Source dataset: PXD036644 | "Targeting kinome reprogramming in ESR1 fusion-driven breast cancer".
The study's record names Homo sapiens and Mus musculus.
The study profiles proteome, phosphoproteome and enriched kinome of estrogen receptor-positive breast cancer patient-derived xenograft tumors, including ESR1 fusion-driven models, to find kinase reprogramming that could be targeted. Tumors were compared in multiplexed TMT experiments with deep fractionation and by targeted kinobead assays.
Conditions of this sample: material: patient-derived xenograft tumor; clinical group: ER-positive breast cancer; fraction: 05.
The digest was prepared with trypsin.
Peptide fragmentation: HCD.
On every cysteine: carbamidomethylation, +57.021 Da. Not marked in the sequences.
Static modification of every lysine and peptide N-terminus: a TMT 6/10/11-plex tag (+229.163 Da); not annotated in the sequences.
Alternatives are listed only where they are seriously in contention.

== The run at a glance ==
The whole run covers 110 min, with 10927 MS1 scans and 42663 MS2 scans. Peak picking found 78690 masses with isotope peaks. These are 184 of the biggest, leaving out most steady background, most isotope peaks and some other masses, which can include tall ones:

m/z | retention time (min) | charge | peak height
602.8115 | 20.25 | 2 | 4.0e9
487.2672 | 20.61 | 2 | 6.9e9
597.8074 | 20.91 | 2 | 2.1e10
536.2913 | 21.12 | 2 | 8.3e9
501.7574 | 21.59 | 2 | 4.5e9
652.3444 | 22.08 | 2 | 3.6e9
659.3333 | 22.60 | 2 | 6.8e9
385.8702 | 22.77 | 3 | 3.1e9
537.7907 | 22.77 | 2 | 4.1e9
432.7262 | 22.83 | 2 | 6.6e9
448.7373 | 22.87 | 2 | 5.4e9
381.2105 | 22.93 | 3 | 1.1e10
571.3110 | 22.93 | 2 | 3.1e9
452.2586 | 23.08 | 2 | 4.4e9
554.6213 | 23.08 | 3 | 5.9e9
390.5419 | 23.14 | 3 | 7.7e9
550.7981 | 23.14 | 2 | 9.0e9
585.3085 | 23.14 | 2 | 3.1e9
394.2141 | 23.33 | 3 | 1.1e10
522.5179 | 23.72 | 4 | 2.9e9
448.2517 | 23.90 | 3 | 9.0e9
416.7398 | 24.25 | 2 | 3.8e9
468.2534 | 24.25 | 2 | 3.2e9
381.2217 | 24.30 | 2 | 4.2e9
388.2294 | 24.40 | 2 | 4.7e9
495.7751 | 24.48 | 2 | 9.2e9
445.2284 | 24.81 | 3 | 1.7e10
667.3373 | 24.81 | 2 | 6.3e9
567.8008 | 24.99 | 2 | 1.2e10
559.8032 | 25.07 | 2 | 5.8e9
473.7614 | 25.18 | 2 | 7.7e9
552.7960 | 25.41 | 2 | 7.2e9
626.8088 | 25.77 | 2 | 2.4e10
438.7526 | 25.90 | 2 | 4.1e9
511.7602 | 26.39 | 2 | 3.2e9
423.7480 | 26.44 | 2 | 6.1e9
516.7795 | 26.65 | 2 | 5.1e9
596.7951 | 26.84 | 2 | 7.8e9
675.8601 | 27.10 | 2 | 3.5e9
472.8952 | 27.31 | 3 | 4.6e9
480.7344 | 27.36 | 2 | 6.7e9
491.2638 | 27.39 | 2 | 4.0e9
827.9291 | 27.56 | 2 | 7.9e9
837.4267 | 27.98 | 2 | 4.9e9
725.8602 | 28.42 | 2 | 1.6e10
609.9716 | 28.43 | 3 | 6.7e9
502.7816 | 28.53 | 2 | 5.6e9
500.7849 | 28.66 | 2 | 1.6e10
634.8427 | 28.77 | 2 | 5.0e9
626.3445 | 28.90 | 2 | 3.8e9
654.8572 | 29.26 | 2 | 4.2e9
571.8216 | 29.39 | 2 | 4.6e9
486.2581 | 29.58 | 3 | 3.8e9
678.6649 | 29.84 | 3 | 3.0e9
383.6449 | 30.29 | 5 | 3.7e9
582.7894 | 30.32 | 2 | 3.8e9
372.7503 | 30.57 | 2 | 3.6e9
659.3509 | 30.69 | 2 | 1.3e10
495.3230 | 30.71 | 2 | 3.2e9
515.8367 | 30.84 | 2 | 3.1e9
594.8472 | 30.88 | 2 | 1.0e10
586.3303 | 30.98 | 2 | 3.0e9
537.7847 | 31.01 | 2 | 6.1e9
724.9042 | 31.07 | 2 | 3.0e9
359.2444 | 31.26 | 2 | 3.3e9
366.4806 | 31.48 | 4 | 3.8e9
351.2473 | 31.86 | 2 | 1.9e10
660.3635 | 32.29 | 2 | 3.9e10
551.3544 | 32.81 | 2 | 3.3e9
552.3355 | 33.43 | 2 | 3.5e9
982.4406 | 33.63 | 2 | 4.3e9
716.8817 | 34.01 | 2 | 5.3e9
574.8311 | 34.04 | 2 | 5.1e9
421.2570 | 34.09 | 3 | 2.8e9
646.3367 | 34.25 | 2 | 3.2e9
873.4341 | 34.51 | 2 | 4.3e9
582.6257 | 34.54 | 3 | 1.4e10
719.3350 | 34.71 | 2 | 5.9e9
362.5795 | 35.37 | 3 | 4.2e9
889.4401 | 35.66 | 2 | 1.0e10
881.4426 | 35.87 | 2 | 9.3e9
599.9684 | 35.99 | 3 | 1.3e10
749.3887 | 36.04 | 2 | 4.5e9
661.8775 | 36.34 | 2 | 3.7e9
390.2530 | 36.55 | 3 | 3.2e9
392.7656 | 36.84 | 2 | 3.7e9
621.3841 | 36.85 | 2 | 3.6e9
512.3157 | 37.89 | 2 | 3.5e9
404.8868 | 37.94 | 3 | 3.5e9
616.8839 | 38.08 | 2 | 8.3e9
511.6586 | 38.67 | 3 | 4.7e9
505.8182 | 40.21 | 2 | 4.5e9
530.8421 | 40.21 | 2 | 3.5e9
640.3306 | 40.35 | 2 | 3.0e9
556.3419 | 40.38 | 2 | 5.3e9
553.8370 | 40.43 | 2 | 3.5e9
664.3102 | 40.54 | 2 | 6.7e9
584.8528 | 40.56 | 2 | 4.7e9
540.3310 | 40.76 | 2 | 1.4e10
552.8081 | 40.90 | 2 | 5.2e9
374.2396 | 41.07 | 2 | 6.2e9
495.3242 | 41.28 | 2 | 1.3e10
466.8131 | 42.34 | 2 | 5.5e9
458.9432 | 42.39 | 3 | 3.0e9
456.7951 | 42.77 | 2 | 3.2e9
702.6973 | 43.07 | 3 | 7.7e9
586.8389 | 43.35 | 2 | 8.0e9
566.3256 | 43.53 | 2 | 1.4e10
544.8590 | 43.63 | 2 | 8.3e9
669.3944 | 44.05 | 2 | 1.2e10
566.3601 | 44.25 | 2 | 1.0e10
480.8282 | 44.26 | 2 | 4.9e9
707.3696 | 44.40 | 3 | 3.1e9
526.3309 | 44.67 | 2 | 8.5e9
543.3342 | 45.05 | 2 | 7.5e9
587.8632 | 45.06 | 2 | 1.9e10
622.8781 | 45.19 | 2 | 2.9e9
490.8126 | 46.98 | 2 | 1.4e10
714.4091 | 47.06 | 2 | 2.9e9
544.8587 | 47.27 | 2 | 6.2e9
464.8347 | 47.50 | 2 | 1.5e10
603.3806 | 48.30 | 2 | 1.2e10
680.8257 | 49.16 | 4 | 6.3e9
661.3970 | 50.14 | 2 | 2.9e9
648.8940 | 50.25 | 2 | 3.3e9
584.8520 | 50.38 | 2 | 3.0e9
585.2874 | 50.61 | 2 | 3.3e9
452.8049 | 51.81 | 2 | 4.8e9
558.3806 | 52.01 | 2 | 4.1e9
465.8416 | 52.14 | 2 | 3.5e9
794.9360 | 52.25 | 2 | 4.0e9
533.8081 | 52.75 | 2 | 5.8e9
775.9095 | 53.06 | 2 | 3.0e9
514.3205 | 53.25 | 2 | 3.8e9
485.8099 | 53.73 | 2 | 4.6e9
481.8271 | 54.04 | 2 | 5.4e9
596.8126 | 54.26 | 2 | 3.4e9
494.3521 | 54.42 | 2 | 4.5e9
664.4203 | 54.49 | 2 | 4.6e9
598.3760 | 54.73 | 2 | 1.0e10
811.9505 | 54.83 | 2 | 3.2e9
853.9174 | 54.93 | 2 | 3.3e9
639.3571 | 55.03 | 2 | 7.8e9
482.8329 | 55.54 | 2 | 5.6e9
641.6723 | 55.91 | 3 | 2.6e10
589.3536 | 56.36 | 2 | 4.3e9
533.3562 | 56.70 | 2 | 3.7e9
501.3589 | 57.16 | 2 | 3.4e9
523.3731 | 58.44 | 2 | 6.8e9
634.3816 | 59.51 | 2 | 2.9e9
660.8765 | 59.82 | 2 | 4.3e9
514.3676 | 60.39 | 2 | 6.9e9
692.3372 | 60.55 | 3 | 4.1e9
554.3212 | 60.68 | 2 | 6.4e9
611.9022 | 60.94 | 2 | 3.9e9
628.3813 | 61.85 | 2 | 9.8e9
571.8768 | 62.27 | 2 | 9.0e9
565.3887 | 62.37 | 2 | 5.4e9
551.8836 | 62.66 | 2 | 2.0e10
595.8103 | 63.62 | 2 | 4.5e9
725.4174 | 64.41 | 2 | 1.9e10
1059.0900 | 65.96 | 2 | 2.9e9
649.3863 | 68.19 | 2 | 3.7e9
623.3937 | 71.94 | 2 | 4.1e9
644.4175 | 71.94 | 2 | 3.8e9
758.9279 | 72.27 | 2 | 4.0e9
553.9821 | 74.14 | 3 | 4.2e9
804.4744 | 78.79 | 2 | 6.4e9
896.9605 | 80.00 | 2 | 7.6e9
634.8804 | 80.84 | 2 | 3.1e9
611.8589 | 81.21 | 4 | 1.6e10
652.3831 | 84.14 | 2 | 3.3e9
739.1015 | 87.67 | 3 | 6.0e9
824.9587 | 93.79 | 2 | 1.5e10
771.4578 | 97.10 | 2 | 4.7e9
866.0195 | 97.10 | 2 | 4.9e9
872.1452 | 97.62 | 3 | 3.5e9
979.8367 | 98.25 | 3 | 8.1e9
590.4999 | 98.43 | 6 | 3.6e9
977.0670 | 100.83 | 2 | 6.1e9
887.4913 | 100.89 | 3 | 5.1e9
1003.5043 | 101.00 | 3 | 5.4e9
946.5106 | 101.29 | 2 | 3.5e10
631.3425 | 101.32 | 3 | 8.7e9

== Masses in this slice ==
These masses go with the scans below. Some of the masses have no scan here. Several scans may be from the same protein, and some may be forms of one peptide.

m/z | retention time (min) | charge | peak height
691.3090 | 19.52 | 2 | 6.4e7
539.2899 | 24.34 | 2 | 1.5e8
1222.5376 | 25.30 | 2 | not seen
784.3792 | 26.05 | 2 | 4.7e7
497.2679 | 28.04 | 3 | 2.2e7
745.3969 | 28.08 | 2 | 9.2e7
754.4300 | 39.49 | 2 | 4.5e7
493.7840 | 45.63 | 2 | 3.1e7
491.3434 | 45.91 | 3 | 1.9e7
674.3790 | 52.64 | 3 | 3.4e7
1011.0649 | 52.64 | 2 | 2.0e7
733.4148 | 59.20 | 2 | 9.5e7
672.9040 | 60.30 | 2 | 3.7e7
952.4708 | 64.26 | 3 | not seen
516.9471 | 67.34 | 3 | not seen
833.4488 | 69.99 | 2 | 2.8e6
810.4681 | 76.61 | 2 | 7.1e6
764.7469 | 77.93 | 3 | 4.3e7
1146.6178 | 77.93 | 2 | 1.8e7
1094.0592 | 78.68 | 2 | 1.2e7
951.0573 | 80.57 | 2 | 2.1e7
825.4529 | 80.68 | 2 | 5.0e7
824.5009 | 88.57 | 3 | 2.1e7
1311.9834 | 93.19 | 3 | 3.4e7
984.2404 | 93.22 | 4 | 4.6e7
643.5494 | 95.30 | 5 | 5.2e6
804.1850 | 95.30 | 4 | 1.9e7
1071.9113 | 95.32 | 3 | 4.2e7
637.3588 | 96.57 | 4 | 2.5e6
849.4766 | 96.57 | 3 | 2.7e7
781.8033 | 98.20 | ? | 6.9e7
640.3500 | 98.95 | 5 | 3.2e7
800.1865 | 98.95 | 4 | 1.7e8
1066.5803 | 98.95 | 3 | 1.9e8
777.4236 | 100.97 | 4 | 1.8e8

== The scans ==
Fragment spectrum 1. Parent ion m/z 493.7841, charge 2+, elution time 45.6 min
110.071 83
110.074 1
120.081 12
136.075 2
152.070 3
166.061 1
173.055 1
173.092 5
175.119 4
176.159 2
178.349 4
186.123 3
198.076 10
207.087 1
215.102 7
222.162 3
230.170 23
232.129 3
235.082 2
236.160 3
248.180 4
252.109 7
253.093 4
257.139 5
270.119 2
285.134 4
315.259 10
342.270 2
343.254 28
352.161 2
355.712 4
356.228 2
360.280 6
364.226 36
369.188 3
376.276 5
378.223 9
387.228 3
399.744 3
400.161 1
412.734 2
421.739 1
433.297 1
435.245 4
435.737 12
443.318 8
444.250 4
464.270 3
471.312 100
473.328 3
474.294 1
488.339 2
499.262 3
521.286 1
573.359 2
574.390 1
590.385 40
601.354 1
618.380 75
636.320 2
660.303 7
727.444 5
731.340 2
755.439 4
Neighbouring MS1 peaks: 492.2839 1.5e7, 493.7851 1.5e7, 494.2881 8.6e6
Interpreted peaks: none
Sequence: not identified

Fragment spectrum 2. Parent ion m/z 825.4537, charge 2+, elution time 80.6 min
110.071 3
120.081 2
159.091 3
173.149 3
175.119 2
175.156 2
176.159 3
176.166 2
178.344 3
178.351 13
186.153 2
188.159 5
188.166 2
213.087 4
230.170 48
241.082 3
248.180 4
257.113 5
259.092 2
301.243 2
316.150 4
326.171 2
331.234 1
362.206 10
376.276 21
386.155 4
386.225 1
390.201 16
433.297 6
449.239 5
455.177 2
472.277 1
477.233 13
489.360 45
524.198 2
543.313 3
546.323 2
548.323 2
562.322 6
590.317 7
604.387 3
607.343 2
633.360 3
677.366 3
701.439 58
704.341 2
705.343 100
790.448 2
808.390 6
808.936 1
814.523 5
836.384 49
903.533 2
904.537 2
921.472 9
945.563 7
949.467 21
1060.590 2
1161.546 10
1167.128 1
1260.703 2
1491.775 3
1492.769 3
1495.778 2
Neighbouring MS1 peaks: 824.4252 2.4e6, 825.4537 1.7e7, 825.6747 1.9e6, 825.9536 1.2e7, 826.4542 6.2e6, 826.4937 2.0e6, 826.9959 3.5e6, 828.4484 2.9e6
Interpreted peaks: y1 +K (376.276); y2 +L (489.360); y3 +D (604.387); y4 +P (701.439); y5 +I (814.523); y6 +M (945.563); y7 +D (1060.590); y9 +SL (1260.703); b1 +C (390.201); b2 +S (477.233); b3 +L (590.317); b4 +D (705.343); b5 +M (836.384); b6 +I (949.467); b8 +PD (1161.546); a1 (362.206); a2 (449.239); a3 (562.322); a5 (808.390); a6 (921.472); internal PD (213.087); internal SLD (316.150); internal IPD (326.171); intact tag (230.170)
Sequence: CSLDMIPDLK, 99%
Protein: Myoferlin (Myof, Q69ZN7, Mus musculus)

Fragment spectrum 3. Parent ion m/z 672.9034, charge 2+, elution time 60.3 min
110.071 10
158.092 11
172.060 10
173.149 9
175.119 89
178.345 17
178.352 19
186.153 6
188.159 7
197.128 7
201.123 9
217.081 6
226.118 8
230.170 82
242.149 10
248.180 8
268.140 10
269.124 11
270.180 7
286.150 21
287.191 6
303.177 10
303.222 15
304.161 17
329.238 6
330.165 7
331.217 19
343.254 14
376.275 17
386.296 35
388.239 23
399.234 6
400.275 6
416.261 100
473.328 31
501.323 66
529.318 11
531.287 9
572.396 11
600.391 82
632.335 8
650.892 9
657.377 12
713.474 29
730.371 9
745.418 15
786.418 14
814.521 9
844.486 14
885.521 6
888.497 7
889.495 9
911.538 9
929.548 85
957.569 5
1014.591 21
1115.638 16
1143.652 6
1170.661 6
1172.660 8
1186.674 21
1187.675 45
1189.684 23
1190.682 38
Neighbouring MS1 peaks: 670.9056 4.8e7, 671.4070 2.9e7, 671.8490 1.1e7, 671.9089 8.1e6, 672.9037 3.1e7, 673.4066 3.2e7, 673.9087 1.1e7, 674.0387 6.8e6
Interpreted peaks: y1 +R (175.119); y2 +Q (303.177); y3 +I (416.261); y4 +D (531.287); y5 +T (632.335); y6 +L (745.418); y7 +V (844.486); y8 +L (957.569); y9 +G (1014.591); b1 +T (331.217); b2 +G (388.239); b3 +L (501.323); b4 +V (600.391); b5 +L (713.474); b6 +T (814.521); b7 +D (929.548); y1-17 (158.092); y2-17 (286.150); y3-17 (399.234); b7-18 (911.538); a1 (303.222); a3 (473.328); a4 (572.396); internal TD (217.081); internal IQ (242.149); internal GLV (270.180); internal LTD (330.165); intact tag (230.170)
Sequence: TGLVLTDIQR, 99%
Protein: BUD13 homolog (BUD13, Q9BRD0)

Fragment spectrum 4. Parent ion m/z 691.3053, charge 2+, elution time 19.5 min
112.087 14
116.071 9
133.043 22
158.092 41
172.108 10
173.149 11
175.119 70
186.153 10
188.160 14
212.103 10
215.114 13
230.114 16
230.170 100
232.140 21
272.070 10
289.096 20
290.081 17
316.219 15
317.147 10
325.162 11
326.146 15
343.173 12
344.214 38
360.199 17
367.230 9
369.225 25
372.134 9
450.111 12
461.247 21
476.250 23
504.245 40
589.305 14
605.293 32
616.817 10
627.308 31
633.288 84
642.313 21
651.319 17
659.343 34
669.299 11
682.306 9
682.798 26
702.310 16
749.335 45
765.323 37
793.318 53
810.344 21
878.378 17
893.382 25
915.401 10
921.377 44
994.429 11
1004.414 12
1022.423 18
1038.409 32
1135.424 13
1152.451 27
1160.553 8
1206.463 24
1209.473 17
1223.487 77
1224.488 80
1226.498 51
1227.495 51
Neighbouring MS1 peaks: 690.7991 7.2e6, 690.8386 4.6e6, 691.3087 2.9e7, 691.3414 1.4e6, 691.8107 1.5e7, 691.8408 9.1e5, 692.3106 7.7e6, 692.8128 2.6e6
Interpreted peaks: y1 +R (175.119); y2 +G (232.140); y3 +Q (360.199); y4 +T (461.247); y5 +Q (589.305); y6 +C (749.335); y7 +E (878.378); y8 +C (1038.409); b1 +N (344.214); b2 +C (504.245); b3 +E (633.288); b4 +C (793.318); b5 +Q (921.377); b6 +T (1022.423); y1-17 (158.092); y2-17 (215.114); y3-17 (343.173); b6-18 (1004.414); a1 (316.219); a2 (476.250); a3 (605.293); a4 (765.323); a5 (893.382); a6 (994.429); precursor-18^2 (682.306); precursor-17^2 (682.798); internal QT-18 (212.103); internal QT (230.114); internal CE-18 (272.070); internal CQ (289.096); internal CE (290.081); internal CEC (450.111); imm R-17 (112.087); imm C(cam) (133.043); intact tag (230.170)
Sequence: NCECQTQGR, 90%
Protein: Integrin beta-2 (Itgb2, P11835, Mus musculus)

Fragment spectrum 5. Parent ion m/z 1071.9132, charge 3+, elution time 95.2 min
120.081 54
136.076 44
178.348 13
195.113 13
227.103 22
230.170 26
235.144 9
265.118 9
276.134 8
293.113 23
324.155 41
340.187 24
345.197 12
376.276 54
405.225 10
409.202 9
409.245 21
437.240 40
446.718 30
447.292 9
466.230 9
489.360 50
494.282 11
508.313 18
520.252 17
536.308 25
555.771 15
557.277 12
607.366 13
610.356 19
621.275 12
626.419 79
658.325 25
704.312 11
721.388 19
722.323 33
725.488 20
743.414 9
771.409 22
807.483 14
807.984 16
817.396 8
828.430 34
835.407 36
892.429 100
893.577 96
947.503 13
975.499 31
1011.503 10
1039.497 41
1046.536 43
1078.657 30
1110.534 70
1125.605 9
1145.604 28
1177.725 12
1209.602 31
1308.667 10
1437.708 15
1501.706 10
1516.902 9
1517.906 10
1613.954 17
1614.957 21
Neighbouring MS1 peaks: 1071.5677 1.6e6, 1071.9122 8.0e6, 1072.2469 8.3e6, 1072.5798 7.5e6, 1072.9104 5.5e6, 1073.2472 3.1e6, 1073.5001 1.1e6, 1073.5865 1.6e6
Interpreted peaks: y1 +K (376.276); y2 +L (489.360); y3 +H (626.419); y4 +V (725.488); y6 +PA (893.577); y6^2 (447.292); y8 +GQ (1078.657); y9 +V (1177.725); y12 +PEL (1516.902); y13 +P (1613.954); y13^2 (807.483); b1 +D (345.197); b3 +M[Oxidation]E (621.275); b4 +T (722.323); b5 +I (835.407); b6 +G (892.429); b7 +F (1039.497); b8 +A (1110.534); b9 +V (1209.602); b11 +YE (1501.706); b3-64 (557.277); b4-64 (658.325); b4-18 (704.312); b5-64 (771.409); b5-18 (817.396); b6-64 (828.430); b7-64 (975.499); b8-64 (1046.536); b9-64 (1145.604); b10-64 (1308.667); b11-64 (1437.708); a7 (1011.503); internal PP (195.113); internal PE (227.103); internal YE-28 (265.118); internal GFA (276.134); internal YE (293.113); internal PPE (324.155); internal PEL (340.187); internal PAVH (405.225); internal PPEL (437.240); internal PPELV (536.308); imm F (120.081); imm Y (136.076); intact tag (230.170); y13^2 iso1 (807.984); y12 iso1 (1517.906); y13 iso1 (1614.957)
Sequence: DM[Oxidation]ETIGFAVYEVPPELVGQPAVHLK, 99%
Protein: Calpain-1 catalytic subunit (CAPN1, P07384)

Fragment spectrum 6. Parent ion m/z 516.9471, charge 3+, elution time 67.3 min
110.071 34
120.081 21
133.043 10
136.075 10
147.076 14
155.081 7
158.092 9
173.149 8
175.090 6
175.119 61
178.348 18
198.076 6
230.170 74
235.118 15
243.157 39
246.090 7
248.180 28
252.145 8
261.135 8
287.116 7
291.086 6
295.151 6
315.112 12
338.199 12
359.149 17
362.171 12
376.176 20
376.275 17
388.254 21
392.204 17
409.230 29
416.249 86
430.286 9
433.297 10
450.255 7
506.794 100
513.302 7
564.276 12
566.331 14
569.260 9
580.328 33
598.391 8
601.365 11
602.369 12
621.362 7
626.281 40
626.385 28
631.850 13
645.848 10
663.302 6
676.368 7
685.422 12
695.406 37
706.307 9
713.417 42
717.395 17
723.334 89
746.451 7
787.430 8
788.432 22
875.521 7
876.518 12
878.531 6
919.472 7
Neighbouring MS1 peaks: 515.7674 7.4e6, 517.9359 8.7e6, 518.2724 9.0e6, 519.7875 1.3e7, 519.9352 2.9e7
Interpreted peaks: y1 +R (175.119); y3 +PH (409.230); y4 +C (569.260); y5 +G (626.281); y6 +P (723.334); y6^2 (362.171); b1 +W (416.249); b2 +P (513.302); b3 +L (626.385); b4 +S (713.417); y1-17 (158.092); y2-17 (295.151); y3-17 (392.204); y6-17 (706.307); b4-18 (695.406); a1 (388.254); a3 (598.391); a4 (685.422); internal PG (155.081); internal PH (235.118); internal PGC (315.112); imm H (110.071); imm C(cam) (133.043); intact tag (230.170)
Sequence: WPLSLPGCPHR, 99%
Protein: Lysosomal acid phosphatase (ACP2, P11117)

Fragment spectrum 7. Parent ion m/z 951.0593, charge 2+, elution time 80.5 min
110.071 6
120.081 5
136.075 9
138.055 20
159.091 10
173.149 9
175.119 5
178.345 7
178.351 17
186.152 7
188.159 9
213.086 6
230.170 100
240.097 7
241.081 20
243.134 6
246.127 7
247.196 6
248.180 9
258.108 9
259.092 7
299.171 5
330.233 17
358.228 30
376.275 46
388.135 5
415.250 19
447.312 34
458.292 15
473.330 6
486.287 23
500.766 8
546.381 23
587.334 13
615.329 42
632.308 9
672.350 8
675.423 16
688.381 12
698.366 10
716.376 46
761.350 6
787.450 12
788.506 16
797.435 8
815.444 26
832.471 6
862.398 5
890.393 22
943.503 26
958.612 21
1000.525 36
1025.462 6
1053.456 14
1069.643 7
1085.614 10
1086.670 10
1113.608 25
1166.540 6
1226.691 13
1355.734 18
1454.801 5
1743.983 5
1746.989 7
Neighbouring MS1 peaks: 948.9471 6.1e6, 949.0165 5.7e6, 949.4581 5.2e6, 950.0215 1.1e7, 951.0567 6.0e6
Interpreted peaks: y1 +K (376.275); y2 +A (447.312); y3 +V (546.381); y4 +E (675.423); y5 +L (788.506); y7 +GL (958.612); y8 +Q (1086.670); b1 +Q (358.228); b2 +G (415.250); b3 +A (486.287); b4 +E (615.329); b5 +T (716.376); b6 +V (815.444); b7 +Q (943.503); b8 +G (1000.525); b9 +L (1113.608); b10 +L (1226.691); b11 +E (1355.734); b12 +V (1454.801); y8-17 (1069.643); b5-18 (698.366); b6-18 (797.435); a1 (330.233); a3 (458.292); a4 (587.334); a5 (688.381); a6 (787.450); a9 (1085.614); internal GAE-18 (240.097); internal LE (243.134); internal GAE (258.108); internal QGL (299.171); intact tag (230.170)
Sequence: QGAETVQGLLEVAK, 99%
Protein: Nucleoside diphosphate phosphatase ENTPD5 (ENTPD5, O75356)

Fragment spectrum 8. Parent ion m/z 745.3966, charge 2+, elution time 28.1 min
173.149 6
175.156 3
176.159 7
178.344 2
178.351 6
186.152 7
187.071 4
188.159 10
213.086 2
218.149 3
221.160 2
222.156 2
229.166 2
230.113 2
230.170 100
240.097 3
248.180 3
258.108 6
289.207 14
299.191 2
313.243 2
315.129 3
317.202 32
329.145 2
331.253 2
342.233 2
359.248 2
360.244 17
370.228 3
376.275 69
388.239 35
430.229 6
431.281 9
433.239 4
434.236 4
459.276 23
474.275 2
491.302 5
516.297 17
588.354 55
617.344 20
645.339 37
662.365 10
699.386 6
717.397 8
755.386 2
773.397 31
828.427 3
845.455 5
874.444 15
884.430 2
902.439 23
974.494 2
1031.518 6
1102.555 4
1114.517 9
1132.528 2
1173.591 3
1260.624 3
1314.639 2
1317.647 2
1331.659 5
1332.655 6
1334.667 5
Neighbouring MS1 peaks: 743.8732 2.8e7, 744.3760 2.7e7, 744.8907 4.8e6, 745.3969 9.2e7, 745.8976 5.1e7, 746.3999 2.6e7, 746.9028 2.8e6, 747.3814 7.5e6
Interpreted peaks: y1 +K (376.275); y2 +D (491.302); y3 +P (588.354); y4 +E (717.397); y5 +Q (845.455); y6 +E (974.494); y7 +G (1031.518); y8 +A (1102.555); y9 +A (1173.591); b1 +S (317.202); b2 +A (388.239); b3 +A (459.276); b4 +G (516.297); b5 +E (645.339); b6 +Q (773.397); b7 +E (902.439); b9 +PD (1114.517); y1-17 (359.248); y2-17 (474.275); y4-18 (699.386); y5-17 (828.427); b2-18 (370.228); b6-18 (755.386); b7-18 (884.430); a1 (289.207); a2 (360.244); a3 (431.281); a5 (617.344); a7 (874.444); internal GE (187.071); internal PD (213.086); internal EQ-28 (230.113); internal EQ-18 (240.097); internal EQ (258.108); internal GEQ (315.129); internal AAGE (329.145); intact tag (230.170)
Sequence: SAAGEQEPDK, 99%
Protein: Methionine aminopeptidase 2 (METAP2, P50579)

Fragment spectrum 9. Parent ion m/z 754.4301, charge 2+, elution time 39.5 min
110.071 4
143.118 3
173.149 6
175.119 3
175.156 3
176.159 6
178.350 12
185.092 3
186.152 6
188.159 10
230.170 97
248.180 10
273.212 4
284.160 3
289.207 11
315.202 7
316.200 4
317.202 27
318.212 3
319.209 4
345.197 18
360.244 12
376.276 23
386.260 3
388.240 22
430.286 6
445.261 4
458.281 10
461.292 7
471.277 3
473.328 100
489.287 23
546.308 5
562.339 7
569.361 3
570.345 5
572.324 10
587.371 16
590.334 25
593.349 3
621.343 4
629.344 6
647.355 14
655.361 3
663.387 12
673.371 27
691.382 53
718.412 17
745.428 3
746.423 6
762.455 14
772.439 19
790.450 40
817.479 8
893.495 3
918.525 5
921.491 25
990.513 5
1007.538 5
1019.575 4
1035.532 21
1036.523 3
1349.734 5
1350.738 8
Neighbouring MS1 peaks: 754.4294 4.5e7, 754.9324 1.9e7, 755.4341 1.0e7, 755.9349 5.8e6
Interpreted peaks: y1 +K (376.276); y2 +P (473.328); y3 +N (587.371); y4 +M (718.412); y5 +V (817.479); y6 +T (918.525); y7 +T (1019.575); b1 +S (317.202); b2 +A (388.240); b3 +T (489.287); b4 +T (590.334); b5 +T (691.382); b6 +V (790.450); b7 +M (921.491); b8 +N (1035.532); y3-18 (569.361); y3-17 (570.345); b3-18 (471.277); b4-18 (572.324); b5-18 (673.371); b6-18 (772.439); a1 (289.207); a2 (360.244); a3 (461.292); a4 (562.339); a5 (663.387); a6 (762.455); a7 (893.495); a8 (1007.538); precursor-18^2 (745.428); intact tag (230.170)
Sequence: SATTTVMNPK, 99%
Protein: Integrin beta-2 (Itgb2, P11835, Mus musculus)

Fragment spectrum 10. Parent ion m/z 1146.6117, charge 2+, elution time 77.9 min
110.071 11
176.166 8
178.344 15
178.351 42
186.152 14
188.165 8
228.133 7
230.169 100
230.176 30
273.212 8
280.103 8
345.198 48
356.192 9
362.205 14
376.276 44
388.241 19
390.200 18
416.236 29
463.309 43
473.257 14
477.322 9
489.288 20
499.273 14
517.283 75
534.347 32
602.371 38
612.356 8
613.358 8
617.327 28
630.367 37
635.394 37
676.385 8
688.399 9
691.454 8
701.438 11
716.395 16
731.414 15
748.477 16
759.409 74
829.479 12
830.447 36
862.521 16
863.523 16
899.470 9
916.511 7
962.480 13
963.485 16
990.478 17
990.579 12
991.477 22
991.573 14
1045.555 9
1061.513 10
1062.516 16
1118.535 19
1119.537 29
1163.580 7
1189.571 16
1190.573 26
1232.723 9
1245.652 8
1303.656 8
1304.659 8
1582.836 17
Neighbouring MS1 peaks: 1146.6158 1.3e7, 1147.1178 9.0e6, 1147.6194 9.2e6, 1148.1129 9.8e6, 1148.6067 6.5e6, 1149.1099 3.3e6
Interpreted peaks: y1 +K (376.276); y2 +S (463.309); y3 +A (534.347); y4 +T (635.394); y5 +L (748.477); y6 +N (862.521); y7 +Q (990.579); b1 +D (345.198); b2 +A (416.236); b3 +T (517.283); b4 +L (630.367); b5 +E (759.409); b6 +A (830.447); b7 +C (990.478); b8 +A (1061.513); b9 +G (1118.535); b10 +A (1189.571); b3-18 (499.273); b4-18 (612.356); a2 (388.241); a3 (489.288); a4 (602.371); a5 (731.414); a7 (962.480); internal NL (228.133); internal LQN (356.192); intact tag (230.169); y6 iso1 (863.523); a7 iso1 (963.485)
Sequence: DATLEACAGALQNLTASK, 99%
Protein: Plakophilin-1 (PKP1, Q13835)

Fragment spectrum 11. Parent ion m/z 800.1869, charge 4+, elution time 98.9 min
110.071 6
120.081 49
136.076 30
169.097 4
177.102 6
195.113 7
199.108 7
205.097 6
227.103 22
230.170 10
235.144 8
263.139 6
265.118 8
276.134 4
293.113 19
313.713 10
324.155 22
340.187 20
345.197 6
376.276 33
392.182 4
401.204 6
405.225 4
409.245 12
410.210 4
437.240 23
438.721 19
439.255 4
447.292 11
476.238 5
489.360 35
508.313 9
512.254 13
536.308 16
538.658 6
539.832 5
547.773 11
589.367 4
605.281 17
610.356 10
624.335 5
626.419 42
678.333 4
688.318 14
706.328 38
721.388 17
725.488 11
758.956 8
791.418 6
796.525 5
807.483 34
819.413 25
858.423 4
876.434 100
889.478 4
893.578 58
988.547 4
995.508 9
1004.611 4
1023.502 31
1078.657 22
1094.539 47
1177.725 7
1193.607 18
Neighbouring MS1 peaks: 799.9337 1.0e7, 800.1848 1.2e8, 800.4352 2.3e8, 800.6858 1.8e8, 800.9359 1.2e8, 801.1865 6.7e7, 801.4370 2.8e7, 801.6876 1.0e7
Compared with scan 5, this peptide measures about 16.00 Da lighter. The peaks in common include that scan's y2, y3, y4, y6, y6^2, y8, y9 and y13^2. Moved by the same mass: that scan's b3 to 605.281, b4 to 706.328, b5 to 819.413, b6 to 876.434, b7 to 1023.502.
Interpreted peaks: y1 +K (376.276); y2 +L (489.360); y3 +H (626.419); y3^2 (313.713); y4 +V (725.488); y5 +A (796.525); y6 +P (893.578); y6^2 (447.292); y8 +GQ (1078.657); y8^2 (539.832); y9 +V (1177.725); y9^2 (589.367); y12^2 +PEL (758.956); y13^2 +P (807.483); y13^3 (538.658); b1 +D (345.197); b2 +M (476.238); b3 +E (605.281); b4 +T (706.328); b5 +I (819.413); b6 +G (876.434); b7 +F (1023.502); b8 +A (1094.539); b9 +V (1193.607); y7-17 (1004.611); b4-18 (688.318); b6-18 (858.423); a4 (678.333); a5 (791.418); a7 (995.508); internal PA (169.097); internal GF-28 (177.102); internal PP (195.113); internal PE-28 (199.108); internal GF (205.097); internal PE (227.103); internal VY-28 (235.144); internal VY (263.139); internal YE-28 (265.118); internal GFA (276.134); internal YE (293.113); internal PPE (324.155); internal PEL (340.187); internal VYE (392.182); internal ETIG (401.204); internal PAVH (405.225); internal PPEL (437.240); internal PELV (439.255); internal PPELV (536.308); internal PELVGQ (624.335); imm H (110.071); imm F (120.081); imm Y (136.076); intact tag (230.170)
Sequence: DMETIGFAVYEVPPELVGQPAVHLK, 99%
Protein: Calpain-1 catalytic subunit (CAPN1, P07384)

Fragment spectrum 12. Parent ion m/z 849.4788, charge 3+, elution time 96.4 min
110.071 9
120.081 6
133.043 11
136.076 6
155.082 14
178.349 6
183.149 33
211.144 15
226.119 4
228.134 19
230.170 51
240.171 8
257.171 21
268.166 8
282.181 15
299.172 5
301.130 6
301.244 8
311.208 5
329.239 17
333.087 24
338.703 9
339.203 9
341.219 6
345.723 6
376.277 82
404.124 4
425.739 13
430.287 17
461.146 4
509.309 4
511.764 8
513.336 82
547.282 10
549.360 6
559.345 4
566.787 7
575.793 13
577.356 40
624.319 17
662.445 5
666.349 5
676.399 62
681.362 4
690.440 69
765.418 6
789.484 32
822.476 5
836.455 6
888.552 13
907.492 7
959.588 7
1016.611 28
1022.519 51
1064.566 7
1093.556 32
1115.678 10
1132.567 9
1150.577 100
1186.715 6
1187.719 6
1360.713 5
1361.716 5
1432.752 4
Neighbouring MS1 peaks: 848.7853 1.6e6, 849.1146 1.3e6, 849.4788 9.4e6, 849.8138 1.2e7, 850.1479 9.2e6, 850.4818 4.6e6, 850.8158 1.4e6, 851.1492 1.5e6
Interpreted peaks: y1 +K (376.277); y2 +H (513.336); y2^2 (257.171); y3 +Y (676.399); y3^2 (338.703); y4 +I (789.484); y5 +V (888.552); y6 +A (959.588); y7 +G (1016.611); y8 +V (1115.678); y9 +A (1186.715); b1 +V (329.239); b2 +T (430.287); b3 +F (577.356); b4 +L (690.440); b6 +CG (907.492); b7 +D (1022.519); b8 +A (1093.556); b9 +G (1150.577); b11 +PL (1360.713); b3-18 (559.345); b9-18 (1132.567); a1 (301.244); a3 (549.360); a4 (662.445); internal GP (155.082); internal PL-28 (183.149); internal PL (211.144); internal AGP (226.119); internal AVG (228.134); internal GPL (268.166); internal PLA (282.181); internal AVGA (299.172); internal YH (301.130); internal CGD (333.087); internal AGPL (339.203); internal LAVG (341.219); internal CGDA (404.124); internal PLAVGA (509.309); imm H (110.071); imm F (120.081); imm C(cam) (133.043); imm Y (136.076); intact tag (230.170); y9 iso1 (1187.719); b11 iso1 (1361.716)
Sequence: VTFLCGDAGPLAVGAVIYHK, 99%
Protein: LanC-like protein 2 (LANCL2, Q9NS86)

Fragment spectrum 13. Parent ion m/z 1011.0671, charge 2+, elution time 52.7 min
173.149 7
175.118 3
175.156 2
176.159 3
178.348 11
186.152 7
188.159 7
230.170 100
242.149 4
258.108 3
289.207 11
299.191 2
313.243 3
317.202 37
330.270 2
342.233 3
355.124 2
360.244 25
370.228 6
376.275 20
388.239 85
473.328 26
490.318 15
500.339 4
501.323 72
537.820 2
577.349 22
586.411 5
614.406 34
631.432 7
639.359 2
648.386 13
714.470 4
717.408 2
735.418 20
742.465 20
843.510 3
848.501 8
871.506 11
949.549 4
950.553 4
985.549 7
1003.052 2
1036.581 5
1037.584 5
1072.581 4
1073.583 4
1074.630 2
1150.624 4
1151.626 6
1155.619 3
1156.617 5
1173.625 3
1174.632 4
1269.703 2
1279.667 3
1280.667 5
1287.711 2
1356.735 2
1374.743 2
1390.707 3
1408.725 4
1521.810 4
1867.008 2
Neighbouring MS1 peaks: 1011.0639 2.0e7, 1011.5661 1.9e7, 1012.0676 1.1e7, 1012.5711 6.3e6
Interpreted peaks: y1 +K (376.275); y2 +N (490.318); y3 +S (577.349); y4 +A (648.386); y5 +S (735.418); y6 +L (848.501); y7 +T (949.549); y8 +S (1036.581); y9 +N (1150.624); y10 +E (1279.667); b1 +S (317.202); b2 +A (388.239); b3 +I (501.323); b4 +L (614.406); b5 +Q (742.465); b6 +E (871.506); b7 +N (985.549); b8 +S (1072.581); b9 +T (1173.625); y5-18 (717.408); y11-17 (1390.707); b2-18 (370.228); b9-18 (1155.619); a1 (289.207); a2 (360.244); a3 (473.328); a4 (586.411); a5 (714.470); a6 (843.510); internal LQ (242.149); internal QE (258.108); intact tag (230.170); y7 iso1 (950.553); y8 iso1 (1037.584); b8 iso1 (1073.583); b9 iso1 (1174.632); y10 iso1 (1280.667)
Sequence: SAILQENSTLSASNK, 99%
Protein: Ubiquitin carboxyl-terminal hydrolase 3 (USP3, Q9Y6I4)

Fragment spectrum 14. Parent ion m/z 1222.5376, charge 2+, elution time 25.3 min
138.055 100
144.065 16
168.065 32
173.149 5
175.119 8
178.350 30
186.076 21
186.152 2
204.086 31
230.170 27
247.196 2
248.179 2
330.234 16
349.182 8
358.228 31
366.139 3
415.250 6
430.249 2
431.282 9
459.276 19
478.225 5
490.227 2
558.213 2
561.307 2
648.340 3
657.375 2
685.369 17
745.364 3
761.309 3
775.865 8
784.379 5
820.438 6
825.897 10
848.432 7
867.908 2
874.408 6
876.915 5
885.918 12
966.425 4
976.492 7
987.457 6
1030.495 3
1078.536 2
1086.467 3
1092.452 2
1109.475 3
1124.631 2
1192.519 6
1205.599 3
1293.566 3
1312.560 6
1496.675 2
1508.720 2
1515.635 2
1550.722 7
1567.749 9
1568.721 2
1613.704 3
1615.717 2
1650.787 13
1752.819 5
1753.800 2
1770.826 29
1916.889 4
Interpreted peaks: y1 +R (175.119); y3 +SS (349.182); y4 +E (478.225); y9 (1109.475); b1 +Q (358.228); b2 +T (459.276); b4 +PE (685.369); b5 +Y (848.432); b6 +Q (976.492); y9-17 (1092.452); y10-18 (1192.519); a1 (330.234); a2 (431.282); a4 (657.375); a5 (820.438); HexNAc fragment (138.055); HexNAc fragment (144.065); HexNAc-2H2O (168.065); HexNAc-H2O (186.076); HexNAc (204.086); HexHexNAc (366.139); Y0^2 (784.379); Y1^2 (885.918); Y2^2 (987.457); Y0 (1567.749); Y1 (1770.826); Y1+Fuc (1916.889); internal PEYQNE (761.309); intact tag (230.170)
Sequence: QTPEYQN[Glycan:HexNAc2Hex2Fuc1]ESSR, 90%
Protein: Lysosomal acid phosphatase (ACP2, P11117)

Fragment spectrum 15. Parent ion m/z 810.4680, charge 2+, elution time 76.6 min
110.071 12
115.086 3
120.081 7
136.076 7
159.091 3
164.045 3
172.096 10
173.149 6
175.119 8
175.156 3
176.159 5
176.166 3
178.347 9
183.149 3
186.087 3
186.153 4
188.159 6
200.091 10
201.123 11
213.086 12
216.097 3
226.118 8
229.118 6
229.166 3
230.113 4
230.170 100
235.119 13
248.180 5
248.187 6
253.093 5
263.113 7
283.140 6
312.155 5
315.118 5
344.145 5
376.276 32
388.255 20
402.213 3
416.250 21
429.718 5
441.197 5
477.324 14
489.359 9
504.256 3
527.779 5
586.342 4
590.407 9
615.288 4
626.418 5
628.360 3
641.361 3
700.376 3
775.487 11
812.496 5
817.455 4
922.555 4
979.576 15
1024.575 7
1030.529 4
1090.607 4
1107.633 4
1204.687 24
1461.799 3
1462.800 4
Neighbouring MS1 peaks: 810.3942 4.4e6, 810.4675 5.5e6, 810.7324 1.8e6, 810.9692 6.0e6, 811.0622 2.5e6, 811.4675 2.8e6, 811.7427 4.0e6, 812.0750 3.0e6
Interpreted peaks: y1 +K (376.276); y2 +T (477.324); y3 +L (590.407); y5 +GQ (775.487); y6 +F (922.555); y7 +G (979.576); y8 +Q (1107.633); y9 +P (1204.687); b1 +W (416.250); b3 +PQ (641.361); b7 (1030.529); y8-17 (1090.607); internal PQG (283.140); internal PQGFGQ (615.288); imm F (120.081); imm W (159.091); intact tag (230.170)
Sequence: WPQGFGQLTK, 99%
Protein: Lysosomal acid phosphatase (ACP2, P11117)

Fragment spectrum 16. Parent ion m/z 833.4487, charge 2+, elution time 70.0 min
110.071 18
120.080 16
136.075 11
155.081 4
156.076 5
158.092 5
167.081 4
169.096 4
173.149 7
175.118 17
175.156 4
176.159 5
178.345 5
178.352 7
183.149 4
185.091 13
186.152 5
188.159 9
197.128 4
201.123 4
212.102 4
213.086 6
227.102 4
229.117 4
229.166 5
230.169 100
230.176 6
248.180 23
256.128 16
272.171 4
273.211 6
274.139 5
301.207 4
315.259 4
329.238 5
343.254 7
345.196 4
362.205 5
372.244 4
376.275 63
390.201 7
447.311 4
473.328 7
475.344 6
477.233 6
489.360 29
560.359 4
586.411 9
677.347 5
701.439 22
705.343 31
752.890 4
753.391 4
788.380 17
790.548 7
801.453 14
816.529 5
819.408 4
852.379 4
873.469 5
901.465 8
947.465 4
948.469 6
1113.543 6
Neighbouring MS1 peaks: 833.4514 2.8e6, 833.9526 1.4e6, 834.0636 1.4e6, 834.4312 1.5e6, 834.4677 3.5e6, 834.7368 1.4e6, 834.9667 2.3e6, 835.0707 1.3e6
Relative to scan 2, the neutral mass is about 15.99 Da heavier. Shared peaks include that scan's b1, b2, b4, y1, y2 and y4. Shifted by that mass: scan 2's b5 to 852.379.
Interpreted peaks: y1 +K (376.275); y2 +L (489.360); y4 +PD (701.439); b1 +C (390.201); b2 +S (477.233); b4 +LD (705.343); b5 +M[Oxidation] (852.379); b5-64 (788.380); b6-64 (901.465); b8-64 (1113.543); a1 (362.205); a4 (677.347); precursor-64^2 (801.453); intact tag (230.169)
Sequence: CSLDM[Oxidation]IPDLK, 99%
Protein: Myoferlin (Myof, Q69ZN7, Mus musculus)

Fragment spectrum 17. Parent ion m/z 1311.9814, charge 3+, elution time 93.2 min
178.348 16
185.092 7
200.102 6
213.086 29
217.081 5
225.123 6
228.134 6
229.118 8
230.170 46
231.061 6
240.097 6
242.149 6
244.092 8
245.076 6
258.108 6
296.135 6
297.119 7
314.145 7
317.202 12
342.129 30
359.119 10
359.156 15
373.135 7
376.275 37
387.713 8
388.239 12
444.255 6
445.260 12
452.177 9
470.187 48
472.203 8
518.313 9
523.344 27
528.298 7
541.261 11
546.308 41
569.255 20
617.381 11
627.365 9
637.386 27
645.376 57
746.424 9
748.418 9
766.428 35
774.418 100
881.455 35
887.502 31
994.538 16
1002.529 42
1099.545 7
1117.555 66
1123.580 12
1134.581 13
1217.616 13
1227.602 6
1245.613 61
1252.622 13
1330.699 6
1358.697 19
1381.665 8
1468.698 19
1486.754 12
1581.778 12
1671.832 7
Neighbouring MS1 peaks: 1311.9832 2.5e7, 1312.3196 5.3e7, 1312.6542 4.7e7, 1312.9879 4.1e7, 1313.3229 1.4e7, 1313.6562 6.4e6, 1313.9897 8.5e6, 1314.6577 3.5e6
Interpreted peaks: y1 +K (376.275); y2 +F (523.344); y3 +N (637.386); y4 +E (766.428); y5 +D (881.455); y6 +I (994.538); y7 +E (1123.580); y8 +E (1252.622); y9 +E (1381.665); y10 +S (1468.698); y11 +L (1581.778); b1 +S (317.202); b2 +A (388.239); b3 +G (445.260); b4 +T (546.308); b5 +V (645.376); b6 +E (774.418); b7 +L (887.502); b8 +D (1002.529); b9 +D (1117.555); b10 +Q (1245.613); b11 +I (1358.697); b12 +Q (1486.754); b14 +AN (1671.832); y4-18 (748.418); b4-18 (528.298); b5-18 (627.365); b9-18 (1099.545); b10-18 (1227.602); a4 (518.313); a5 (617.381); a6 (746.424); a10 (1217.616); a11 (1330.699); internal PD-28 (185.092); internal QA (200.102); internal PD (213.086); internal SE (217.081); internal NL (228.134); internal VE (229.118); internal DD (231.061); internal EQ-18 (240.097); internal QI (242.149); internal DQ (244.092); internal DE (245.076); internal EQ (258.108); internal QAN (314.145); internal PDE (342.129); internal DDQ (359.119); internal DEQ (373.135); internal PDEQ (470.187); internal LDDQ (472.203); internal PDEQV (569.255); intact tag (230.170)
Sequence: SAGTVELDDQIQANLPDEQVLSEEEIDENFK, 99%
Protein: Calpain-1 catalytic subunit (CAPN1, P07384)

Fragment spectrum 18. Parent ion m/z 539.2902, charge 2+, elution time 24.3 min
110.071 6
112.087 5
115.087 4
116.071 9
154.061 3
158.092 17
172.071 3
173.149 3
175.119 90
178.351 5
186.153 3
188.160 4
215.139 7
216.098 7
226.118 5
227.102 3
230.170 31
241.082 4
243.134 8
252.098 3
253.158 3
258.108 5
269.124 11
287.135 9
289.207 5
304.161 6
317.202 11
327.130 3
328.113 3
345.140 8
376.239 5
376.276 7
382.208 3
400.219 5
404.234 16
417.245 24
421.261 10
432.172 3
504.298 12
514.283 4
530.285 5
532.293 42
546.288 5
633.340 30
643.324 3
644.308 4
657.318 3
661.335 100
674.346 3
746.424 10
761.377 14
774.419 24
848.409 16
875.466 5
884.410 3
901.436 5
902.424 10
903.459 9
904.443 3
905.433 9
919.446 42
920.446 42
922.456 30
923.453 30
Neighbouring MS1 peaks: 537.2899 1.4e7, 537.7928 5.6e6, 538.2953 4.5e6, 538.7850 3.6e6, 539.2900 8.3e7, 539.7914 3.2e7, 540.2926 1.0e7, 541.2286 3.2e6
Interpreted peaks: y1 +R (175.119); y2 +E (304.161); y3 +L (417.245); y4 +E (546.288); y5 +Q (674.346); y6 +S (761.377); b1 +S (317.202); b2 +S (404.234); b3 +Q (532.293); b4 +E (661.335); b5 +L (774.419); b6 +E (903.459); y1-17 (158.092); y2-17 (287.135); y3-17 (400.219); y5-17 (657.318); b3-18 (514.283); b4-18 (643.324); b4-17 (644.308); a1 (289.207); a2 (376.239); a3 (504.298); a4 (633.340); a5 (746.424); a6 (875.466); precursor-18^2 (530.285); internal EL-28 (215.139); internal SQ (216.098); internal EL (243.134); internal QE (258.108); internal SQE-18 (327.130); internal SQE (345.140); imm R-17 (112.087); intact tag (230.170)
Sequence: SSQELER, 99%
Protein: Integrin beta-2 (Itgb2, P11835, Mus musculus)

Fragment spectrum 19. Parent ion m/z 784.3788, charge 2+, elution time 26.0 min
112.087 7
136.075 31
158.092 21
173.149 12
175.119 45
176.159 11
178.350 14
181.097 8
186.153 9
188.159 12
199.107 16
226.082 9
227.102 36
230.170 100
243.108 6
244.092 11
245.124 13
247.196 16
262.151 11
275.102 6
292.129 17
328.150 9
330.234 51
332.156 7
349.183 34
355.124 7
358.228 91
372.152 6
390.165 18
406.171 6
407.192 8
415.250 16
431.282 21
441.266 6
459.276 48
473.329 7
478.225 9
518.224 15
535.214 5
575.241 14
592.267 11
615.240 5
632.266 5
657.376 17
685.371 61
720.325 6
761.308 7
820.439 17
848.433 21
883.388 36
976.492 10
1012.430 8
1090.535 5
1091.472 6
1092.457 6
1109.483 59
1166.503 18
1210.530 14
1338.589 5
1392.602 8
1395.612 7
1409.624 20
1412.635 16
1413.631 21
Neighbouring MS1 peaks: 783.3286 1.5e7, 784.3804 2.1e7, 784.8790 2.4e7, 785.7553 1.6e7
Interpreted peaks: y1 +R (175.119); y2 +S (262.151); y3 +S (349.183); y4 +E (478.225); y5 +N (592.267); y6 +Q (720.325); y7 +Y (883.388); y8 +E (1012.430); y9 +P (1109.483); y10 +T (1210.530); b1 +Q (358.228); b2 +T (459.276); b4 +PE (685.371); b5 +Y (848.433); b6 +Q (976.492); b7 +N (1090.535); y1-17 (158.092); y2-17 (245.124); y3-17 (332.156); y5-17 (575.241); y9-18 (1091.472); y9-17 (1092.457); b2-18 (441.266); a1 (330.234); a2 (431.282); a4 (657.376); a5 (820.439); internal TP-18 (181.097); internal TP (199.107); internal NE-18 (226.082); internal PE (227.102); internal QN (243.108); internal NE (244.092); internal YQ (292.129); internal TPE (328.150); internal QNE (372.152); internal PEY (390.165); internal YQN (406.171); internal PEYQ (518.224); internal EYQN (535.214); internal PEYQN (632.266); internal PEYQNE (761.308); imm R-17 (112.087); imm Y (136.075); intact tag (230.170)
Sequence: QTPEYQNESSR, 99%
Protein: Lysosomal acid phosphatase (ACP2, P11117)

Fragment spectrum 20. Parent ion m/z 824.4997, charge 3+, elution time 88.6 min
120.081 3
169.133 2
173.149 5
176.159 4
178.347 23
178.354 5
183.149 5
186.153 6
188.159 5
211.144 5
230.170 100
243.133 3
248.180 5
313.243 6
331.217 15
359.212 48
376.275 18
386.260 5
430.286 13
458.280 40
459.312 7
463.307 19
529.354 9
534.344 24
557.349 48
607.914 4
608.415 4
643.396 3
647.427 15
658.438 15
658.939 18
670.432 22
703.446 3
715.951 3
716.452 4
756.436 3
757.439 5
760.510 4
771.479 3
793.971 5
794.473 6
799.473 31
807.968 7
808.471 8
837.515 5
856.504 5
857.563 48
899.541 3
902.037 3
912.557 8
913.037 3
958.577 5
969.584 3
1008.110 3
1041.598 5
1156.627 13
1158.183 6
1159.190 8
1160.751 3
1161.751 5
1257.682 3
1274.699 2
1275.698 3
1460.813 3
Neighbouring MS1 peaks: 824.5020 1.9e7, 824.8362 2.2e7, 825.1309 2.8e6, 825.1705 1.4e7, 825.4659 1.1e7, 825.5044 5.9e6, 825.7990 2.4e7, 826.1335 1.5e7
Interpreted peaks: y1 +K (376.275); y2 +S (463.307); y3 +A (534.344); y4 +L (647.427); y5 +L (760.510); y6 +P (857.563); y7^2 +K (607.914); y8^2 +T (658.438); y9^2 +D (715.951); b1 +E (359.212); b2 +V (458.280); b3 +V (557.349); b4 +I (670.432); b5 +E (799.473); b6 +I (912.557); b7 +E (1041.598); b8 +D (1156.627); b9 +T (1257.682); b10^2 +K (807.968); b11^2 +P (856.504); b12^2 +L (913.037); b13^2 +L (969.584); a1 (331.217); a2 (430.286); a3 (529.354); a5 (771.479); internal PL-28 (183.149); internal PL (211.144); internal IE (243.133); internal TK (459.312); intact tag (230.170); y7^2 iso1 (608.415); y8^2 iso1 (658.939); y9^2 iso1 (716.452); b10^2 iso1 (808.471)
Sequence: EVVIEIEDTKPLLASK, 99%
Protein: Myoferlin (Myof, Q69ZN7, Mus musculus)

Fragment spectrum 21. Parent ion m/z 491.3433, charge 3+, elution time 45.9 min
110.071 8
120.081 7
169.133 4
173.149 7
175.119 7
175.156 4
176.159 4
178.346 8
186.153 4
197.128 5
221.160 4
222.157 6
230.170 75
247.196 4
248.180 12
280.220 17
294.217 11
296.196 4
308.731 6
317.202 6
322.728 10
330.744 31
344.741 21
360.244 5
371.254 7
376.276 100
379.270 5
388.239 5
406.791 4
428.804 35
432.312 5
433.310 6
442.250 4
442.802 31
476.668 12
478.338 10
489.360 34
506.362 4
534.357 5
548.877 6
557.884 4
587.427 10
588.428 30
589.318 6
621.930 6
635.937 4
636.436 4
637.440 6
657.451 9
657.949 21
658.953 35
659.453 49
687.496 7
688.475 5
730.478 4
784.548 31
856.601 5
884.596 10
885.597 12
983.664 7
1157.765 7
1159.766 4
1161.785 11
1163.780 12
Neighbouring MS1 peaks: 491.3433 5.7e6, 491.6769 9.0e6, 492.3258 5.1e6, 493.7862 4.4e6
Interpreted peaks: y1 +K (376.276); y2 +L (489.360); y3 +V (588.428); y4 +V (687.496); y5 +P (784.548); y6 +T (885.597); b1 +K (587.427); b1^2 (294.217); b2 +T (688.475); b2^2 (344.741); b4 +PV (884.596); b4^2 (442.802); b5 +V (983.664); b6^2 +L (548.877); a4 (856.601); internal PVV (296.196); intact tag (230.170)
Sequence: KTPVVLK, 99%
Protein: Nucleoside diphosphate phosphatase ENTPD5 (ENTPD5, O75356)

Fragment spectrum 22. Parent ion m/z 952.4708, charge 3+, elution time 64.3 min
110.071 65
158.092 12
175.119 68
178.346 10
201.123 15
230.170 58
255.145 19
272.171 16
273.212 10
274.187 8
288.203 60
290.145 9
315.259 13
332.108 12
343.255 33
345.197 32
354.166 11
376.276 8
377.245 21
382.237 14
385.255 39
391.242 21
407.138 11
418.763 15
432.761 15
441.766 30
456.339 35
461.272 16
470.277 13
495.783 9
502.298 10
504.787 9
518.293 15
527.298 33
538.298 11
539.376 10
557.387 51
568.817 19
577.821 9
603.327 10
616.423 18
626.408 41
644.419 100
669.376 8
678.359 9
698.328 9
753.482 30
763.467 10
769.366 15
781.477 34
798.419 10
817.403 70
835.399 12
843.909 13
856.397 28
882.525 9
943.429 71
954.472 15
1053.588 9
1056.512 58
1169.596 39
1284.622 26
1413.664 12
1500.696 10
Interpreted peaks: y1 +R (175.119); y2 +V (274.187); y4 +YT (538.298); y5 +C (698.328); y6 +A (769.366); y7 +S (856.397); y8 +S (943.429); y9 +L (1056.512); y10 +I (1169.596); y11 +D (1284.622); y12 +E (1413.664); y13 +S (1500.696); b1 +L (343.255); b2 +L (456.339); b3 +T (557.387); b4 +S (644.419); b5 +H (781.477); b5^2 (391.242); b6 +T (882.525); b6^2 (441.766); b7^2 +G (470.277); b8 +N (1053.588); b8^2 (527.298); b9^2 +T (577.821); b11^2 +SN (678.359); b14^2 +SED (843.909); y1-17 (158.092); b3-18 (539.376); b4-18 (626.408); b5-18 (763.467); b5-18^2 (382.237); b6-18^2 (432.761); b7-18^2 (461.272); b8-18^2 (518.293); b9-18^2 (568.817); b14-17^2 (835.399); a1 (315.259); a4 (616.423); a5 (753.482); internal LS (201.123); internal SED (332.108); imm H (110.071); intact tag (230.170)
Sequence: LLTSHTGNTSNSEDILSSACYTVR, 99%
Protein: Plakophilin-1 (PKP1, Q13835)

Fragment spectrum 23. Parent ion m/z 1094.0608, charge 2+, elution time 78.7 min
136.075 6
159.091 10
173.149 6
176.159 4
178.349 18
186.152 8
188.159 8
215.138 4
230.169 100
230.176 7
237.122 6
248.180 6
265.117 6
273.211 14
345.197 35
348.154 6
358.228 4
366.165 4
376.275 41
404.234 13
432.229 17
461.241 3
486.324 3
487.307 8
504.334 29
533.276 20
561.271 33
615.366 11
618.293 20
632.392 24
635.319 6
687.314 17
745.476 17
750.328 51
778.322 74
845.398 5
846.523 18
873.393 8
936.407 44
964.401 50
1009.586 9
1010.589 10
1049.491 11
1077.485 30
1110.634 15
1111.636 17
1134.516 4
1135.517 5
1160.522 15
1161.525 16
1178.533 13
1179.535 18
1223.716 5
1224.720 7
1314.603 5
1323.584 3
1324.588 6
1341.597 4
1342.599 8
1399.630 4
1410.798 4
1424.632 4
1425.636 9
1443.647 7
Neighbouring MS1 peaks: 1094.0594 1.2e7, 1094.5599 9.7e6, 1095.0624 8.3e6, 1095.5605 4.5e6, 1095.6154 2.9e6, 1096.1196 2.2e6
Interpreted peaks: y1 +K (376.275); y2 +Q (504.334); y3 +Q (632.392); y4 +L (745.476); y5 +T (846.523); y6 +Y (1009.586); y7 +T (1110.634); y8 +I (1223.716); b1 +D (345.197); b2 +S (432.229); b3 +E (561.271); b4 +G (618.293); b5 +C (778.322); b6 +W (964.401); b7 +I (1077.485); b8 +T (1178.533); b9 +Y (1341.597); y2-18 (486.324); y2-17 (487.307); y3-17 (615.366); b8-18 (1160.522); b9-18 (1323.584); b10-18 (1424.632); a2 (404.234); a3 (533.276); a5 (750.328); a6 (936.407); a7 (1049.491); internal IT (215.138); internal TY-28 (237.122); internal TY (265.117); internal TYT-18 (348.154); internal TYT (366.165); imm Y (136.075); imm W (159.091); intact tag (230.169); y6 iso1 (1010.589); y7 iso1 (1111.636); b8-18 iso1 (1161.525); b8 iso1 (1179.535); y8 iso1 (1224.720)
Sequence: DSEGCWITYTLQQK, 99%
Protein: Integrin beta-2 (Itgb2, P11835, Mus musculus)

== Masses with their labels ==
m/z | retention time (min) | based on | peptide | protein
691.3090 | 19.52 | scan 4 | NCECQTQGR | Itgb2
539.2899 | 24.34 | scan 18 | SSQELER | Itgb2
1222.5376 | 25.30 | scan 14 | QTPEYQN[Glycan:HexNAc2Hex2Fuc1]ESSR | ACP2
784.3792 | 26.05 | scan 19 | QTPEYQNESSR | ACP2
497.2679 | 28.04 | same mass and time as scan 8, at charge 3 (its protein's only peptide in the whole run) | SAAGEQEPDK | METAP2 (rests on one peptide)
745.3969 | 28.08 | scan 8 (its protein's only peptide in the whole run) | SAAGEQEPDK | METAP2 (rests on one peptide)
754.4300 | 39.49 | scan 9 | SATTTVMNPK | Itgb2
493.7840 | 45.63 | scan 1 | not assigned | -
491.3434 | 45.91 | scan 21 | KTPVVLK | ENTPD5
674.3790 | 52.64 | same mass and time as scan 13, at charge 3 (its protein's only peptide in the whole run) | SAILQENSTLSASNK | USP3 (rests on one peptide)
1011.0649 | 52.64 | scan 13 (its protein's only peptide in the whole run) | SAILQENSTLSASNK | USP3 (rests on one peptide)
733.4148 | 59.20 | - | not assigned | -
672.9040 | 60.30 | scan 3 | TGLVLTDIQR | BUD13
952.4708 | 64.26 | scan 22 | LLTSHTGNTSNSEDILSSACYTVR | PKP1
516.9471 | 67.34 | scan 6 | WPLSLPGCPHR | ACP2
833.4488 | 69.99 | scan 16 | CSLDM[Oxidation]IPDLK | Myof
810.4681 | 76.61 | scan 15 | WPQGFGQLTK | ACP2
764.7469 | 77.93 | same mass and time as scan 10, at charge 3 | DATLEACAGALQNLTASK | PKP1
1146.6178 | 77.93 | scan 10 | DATLEACAGALQNLTASK | PKP1
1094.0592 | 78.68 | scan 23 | DSEGCWITYTLQQK | Itgb2
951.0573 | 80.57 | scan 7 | QGAETVQGLLEVAK | ENTPD5
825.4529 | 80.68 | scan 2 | CSLDMIPDLK | Myof
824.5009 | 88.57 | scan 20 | EVVIEIEDTKPLLASK | Myof
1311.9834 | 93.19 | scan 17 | SAGTVELDDQIQANLPDEQVLSEEEIDENFK | CAPN1
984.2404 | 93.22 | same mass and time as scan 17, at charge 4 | SAGTVELDDQIQANLPDEQVLSEEEIDENFK | CAPN1
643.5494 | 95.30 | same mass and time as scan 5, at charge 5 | DM[Oxidation]ETIGFAVYEVPPELVGQPAVHLK | CAPN1
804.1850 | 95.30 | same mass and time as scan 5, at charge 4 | DM[Oxidation]ETIGFAVYEVPPELVGQPAVHLK | CAPN1
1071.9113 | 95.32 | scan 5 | DM[Oxidation]ETIGFAVYEVPPELVGQPAVHLK | CAPN1
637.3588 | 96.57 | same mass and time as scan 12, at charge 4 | VTFLCGDAGPLAVGAVIYHK | LANCL2
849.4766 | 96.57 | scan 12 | VTFLCGDAGPLAVGAVIYHK | LANCL2
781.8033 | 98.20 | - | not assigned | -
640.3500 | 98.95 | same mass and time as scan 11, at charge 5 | DMETIGFAVYEVPPELVGQPAVHLK | CAPN1
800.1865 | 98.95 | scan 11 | DMETIGFAVYEVPPELVGQPAVHLK | CAPN1
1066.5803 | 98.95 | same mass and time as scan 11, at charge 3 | DMETIGFAVYEVPPELVGQPAVHLK | CAPN1
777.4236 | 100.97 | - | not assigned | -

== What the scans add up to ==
- Scans 2, 16 and 20: 2 peptides of Myoferlin (Myof, Q69ZN7, Mus musculus). These scans cover residues 1414-1429 and 1906-1915 of its 2048 residues.
- Scans 4, 9, 18 and 23: 4 peptides of Integrin beta-2 (Itgb2, P11835, Mus musculus). These scans cover residues 481-496, 668-681 and 758-767 of its 771 residues.
- Scans 5, 11 and 17: 2 peptides of Calpain-1 catalytic subunit (CAPN1, P07384). These scans cover residues 437-461 and 518-548 of its 714 residues.
- Scans 6, 14, 15 and 19: 3 peptides of Lysosomal acid phosphatase (ACP2, P11117). These scans cover residues 61-70, 171-181 and 338-348 of its 423 residues.
- Scans 7 and 21: 2 peptides of Nucleoside diphosphate phosphatase ENTPD5 (ENTPD5, O75356). These scans cover residues 99-112 and 122-128 of its 428 residues.
- Scans 10 and 22: 2 peptides of Plakophilin-1 (PKP1, Q13835). These scans cover residues 562-579 and 643-666 of its 747 residues.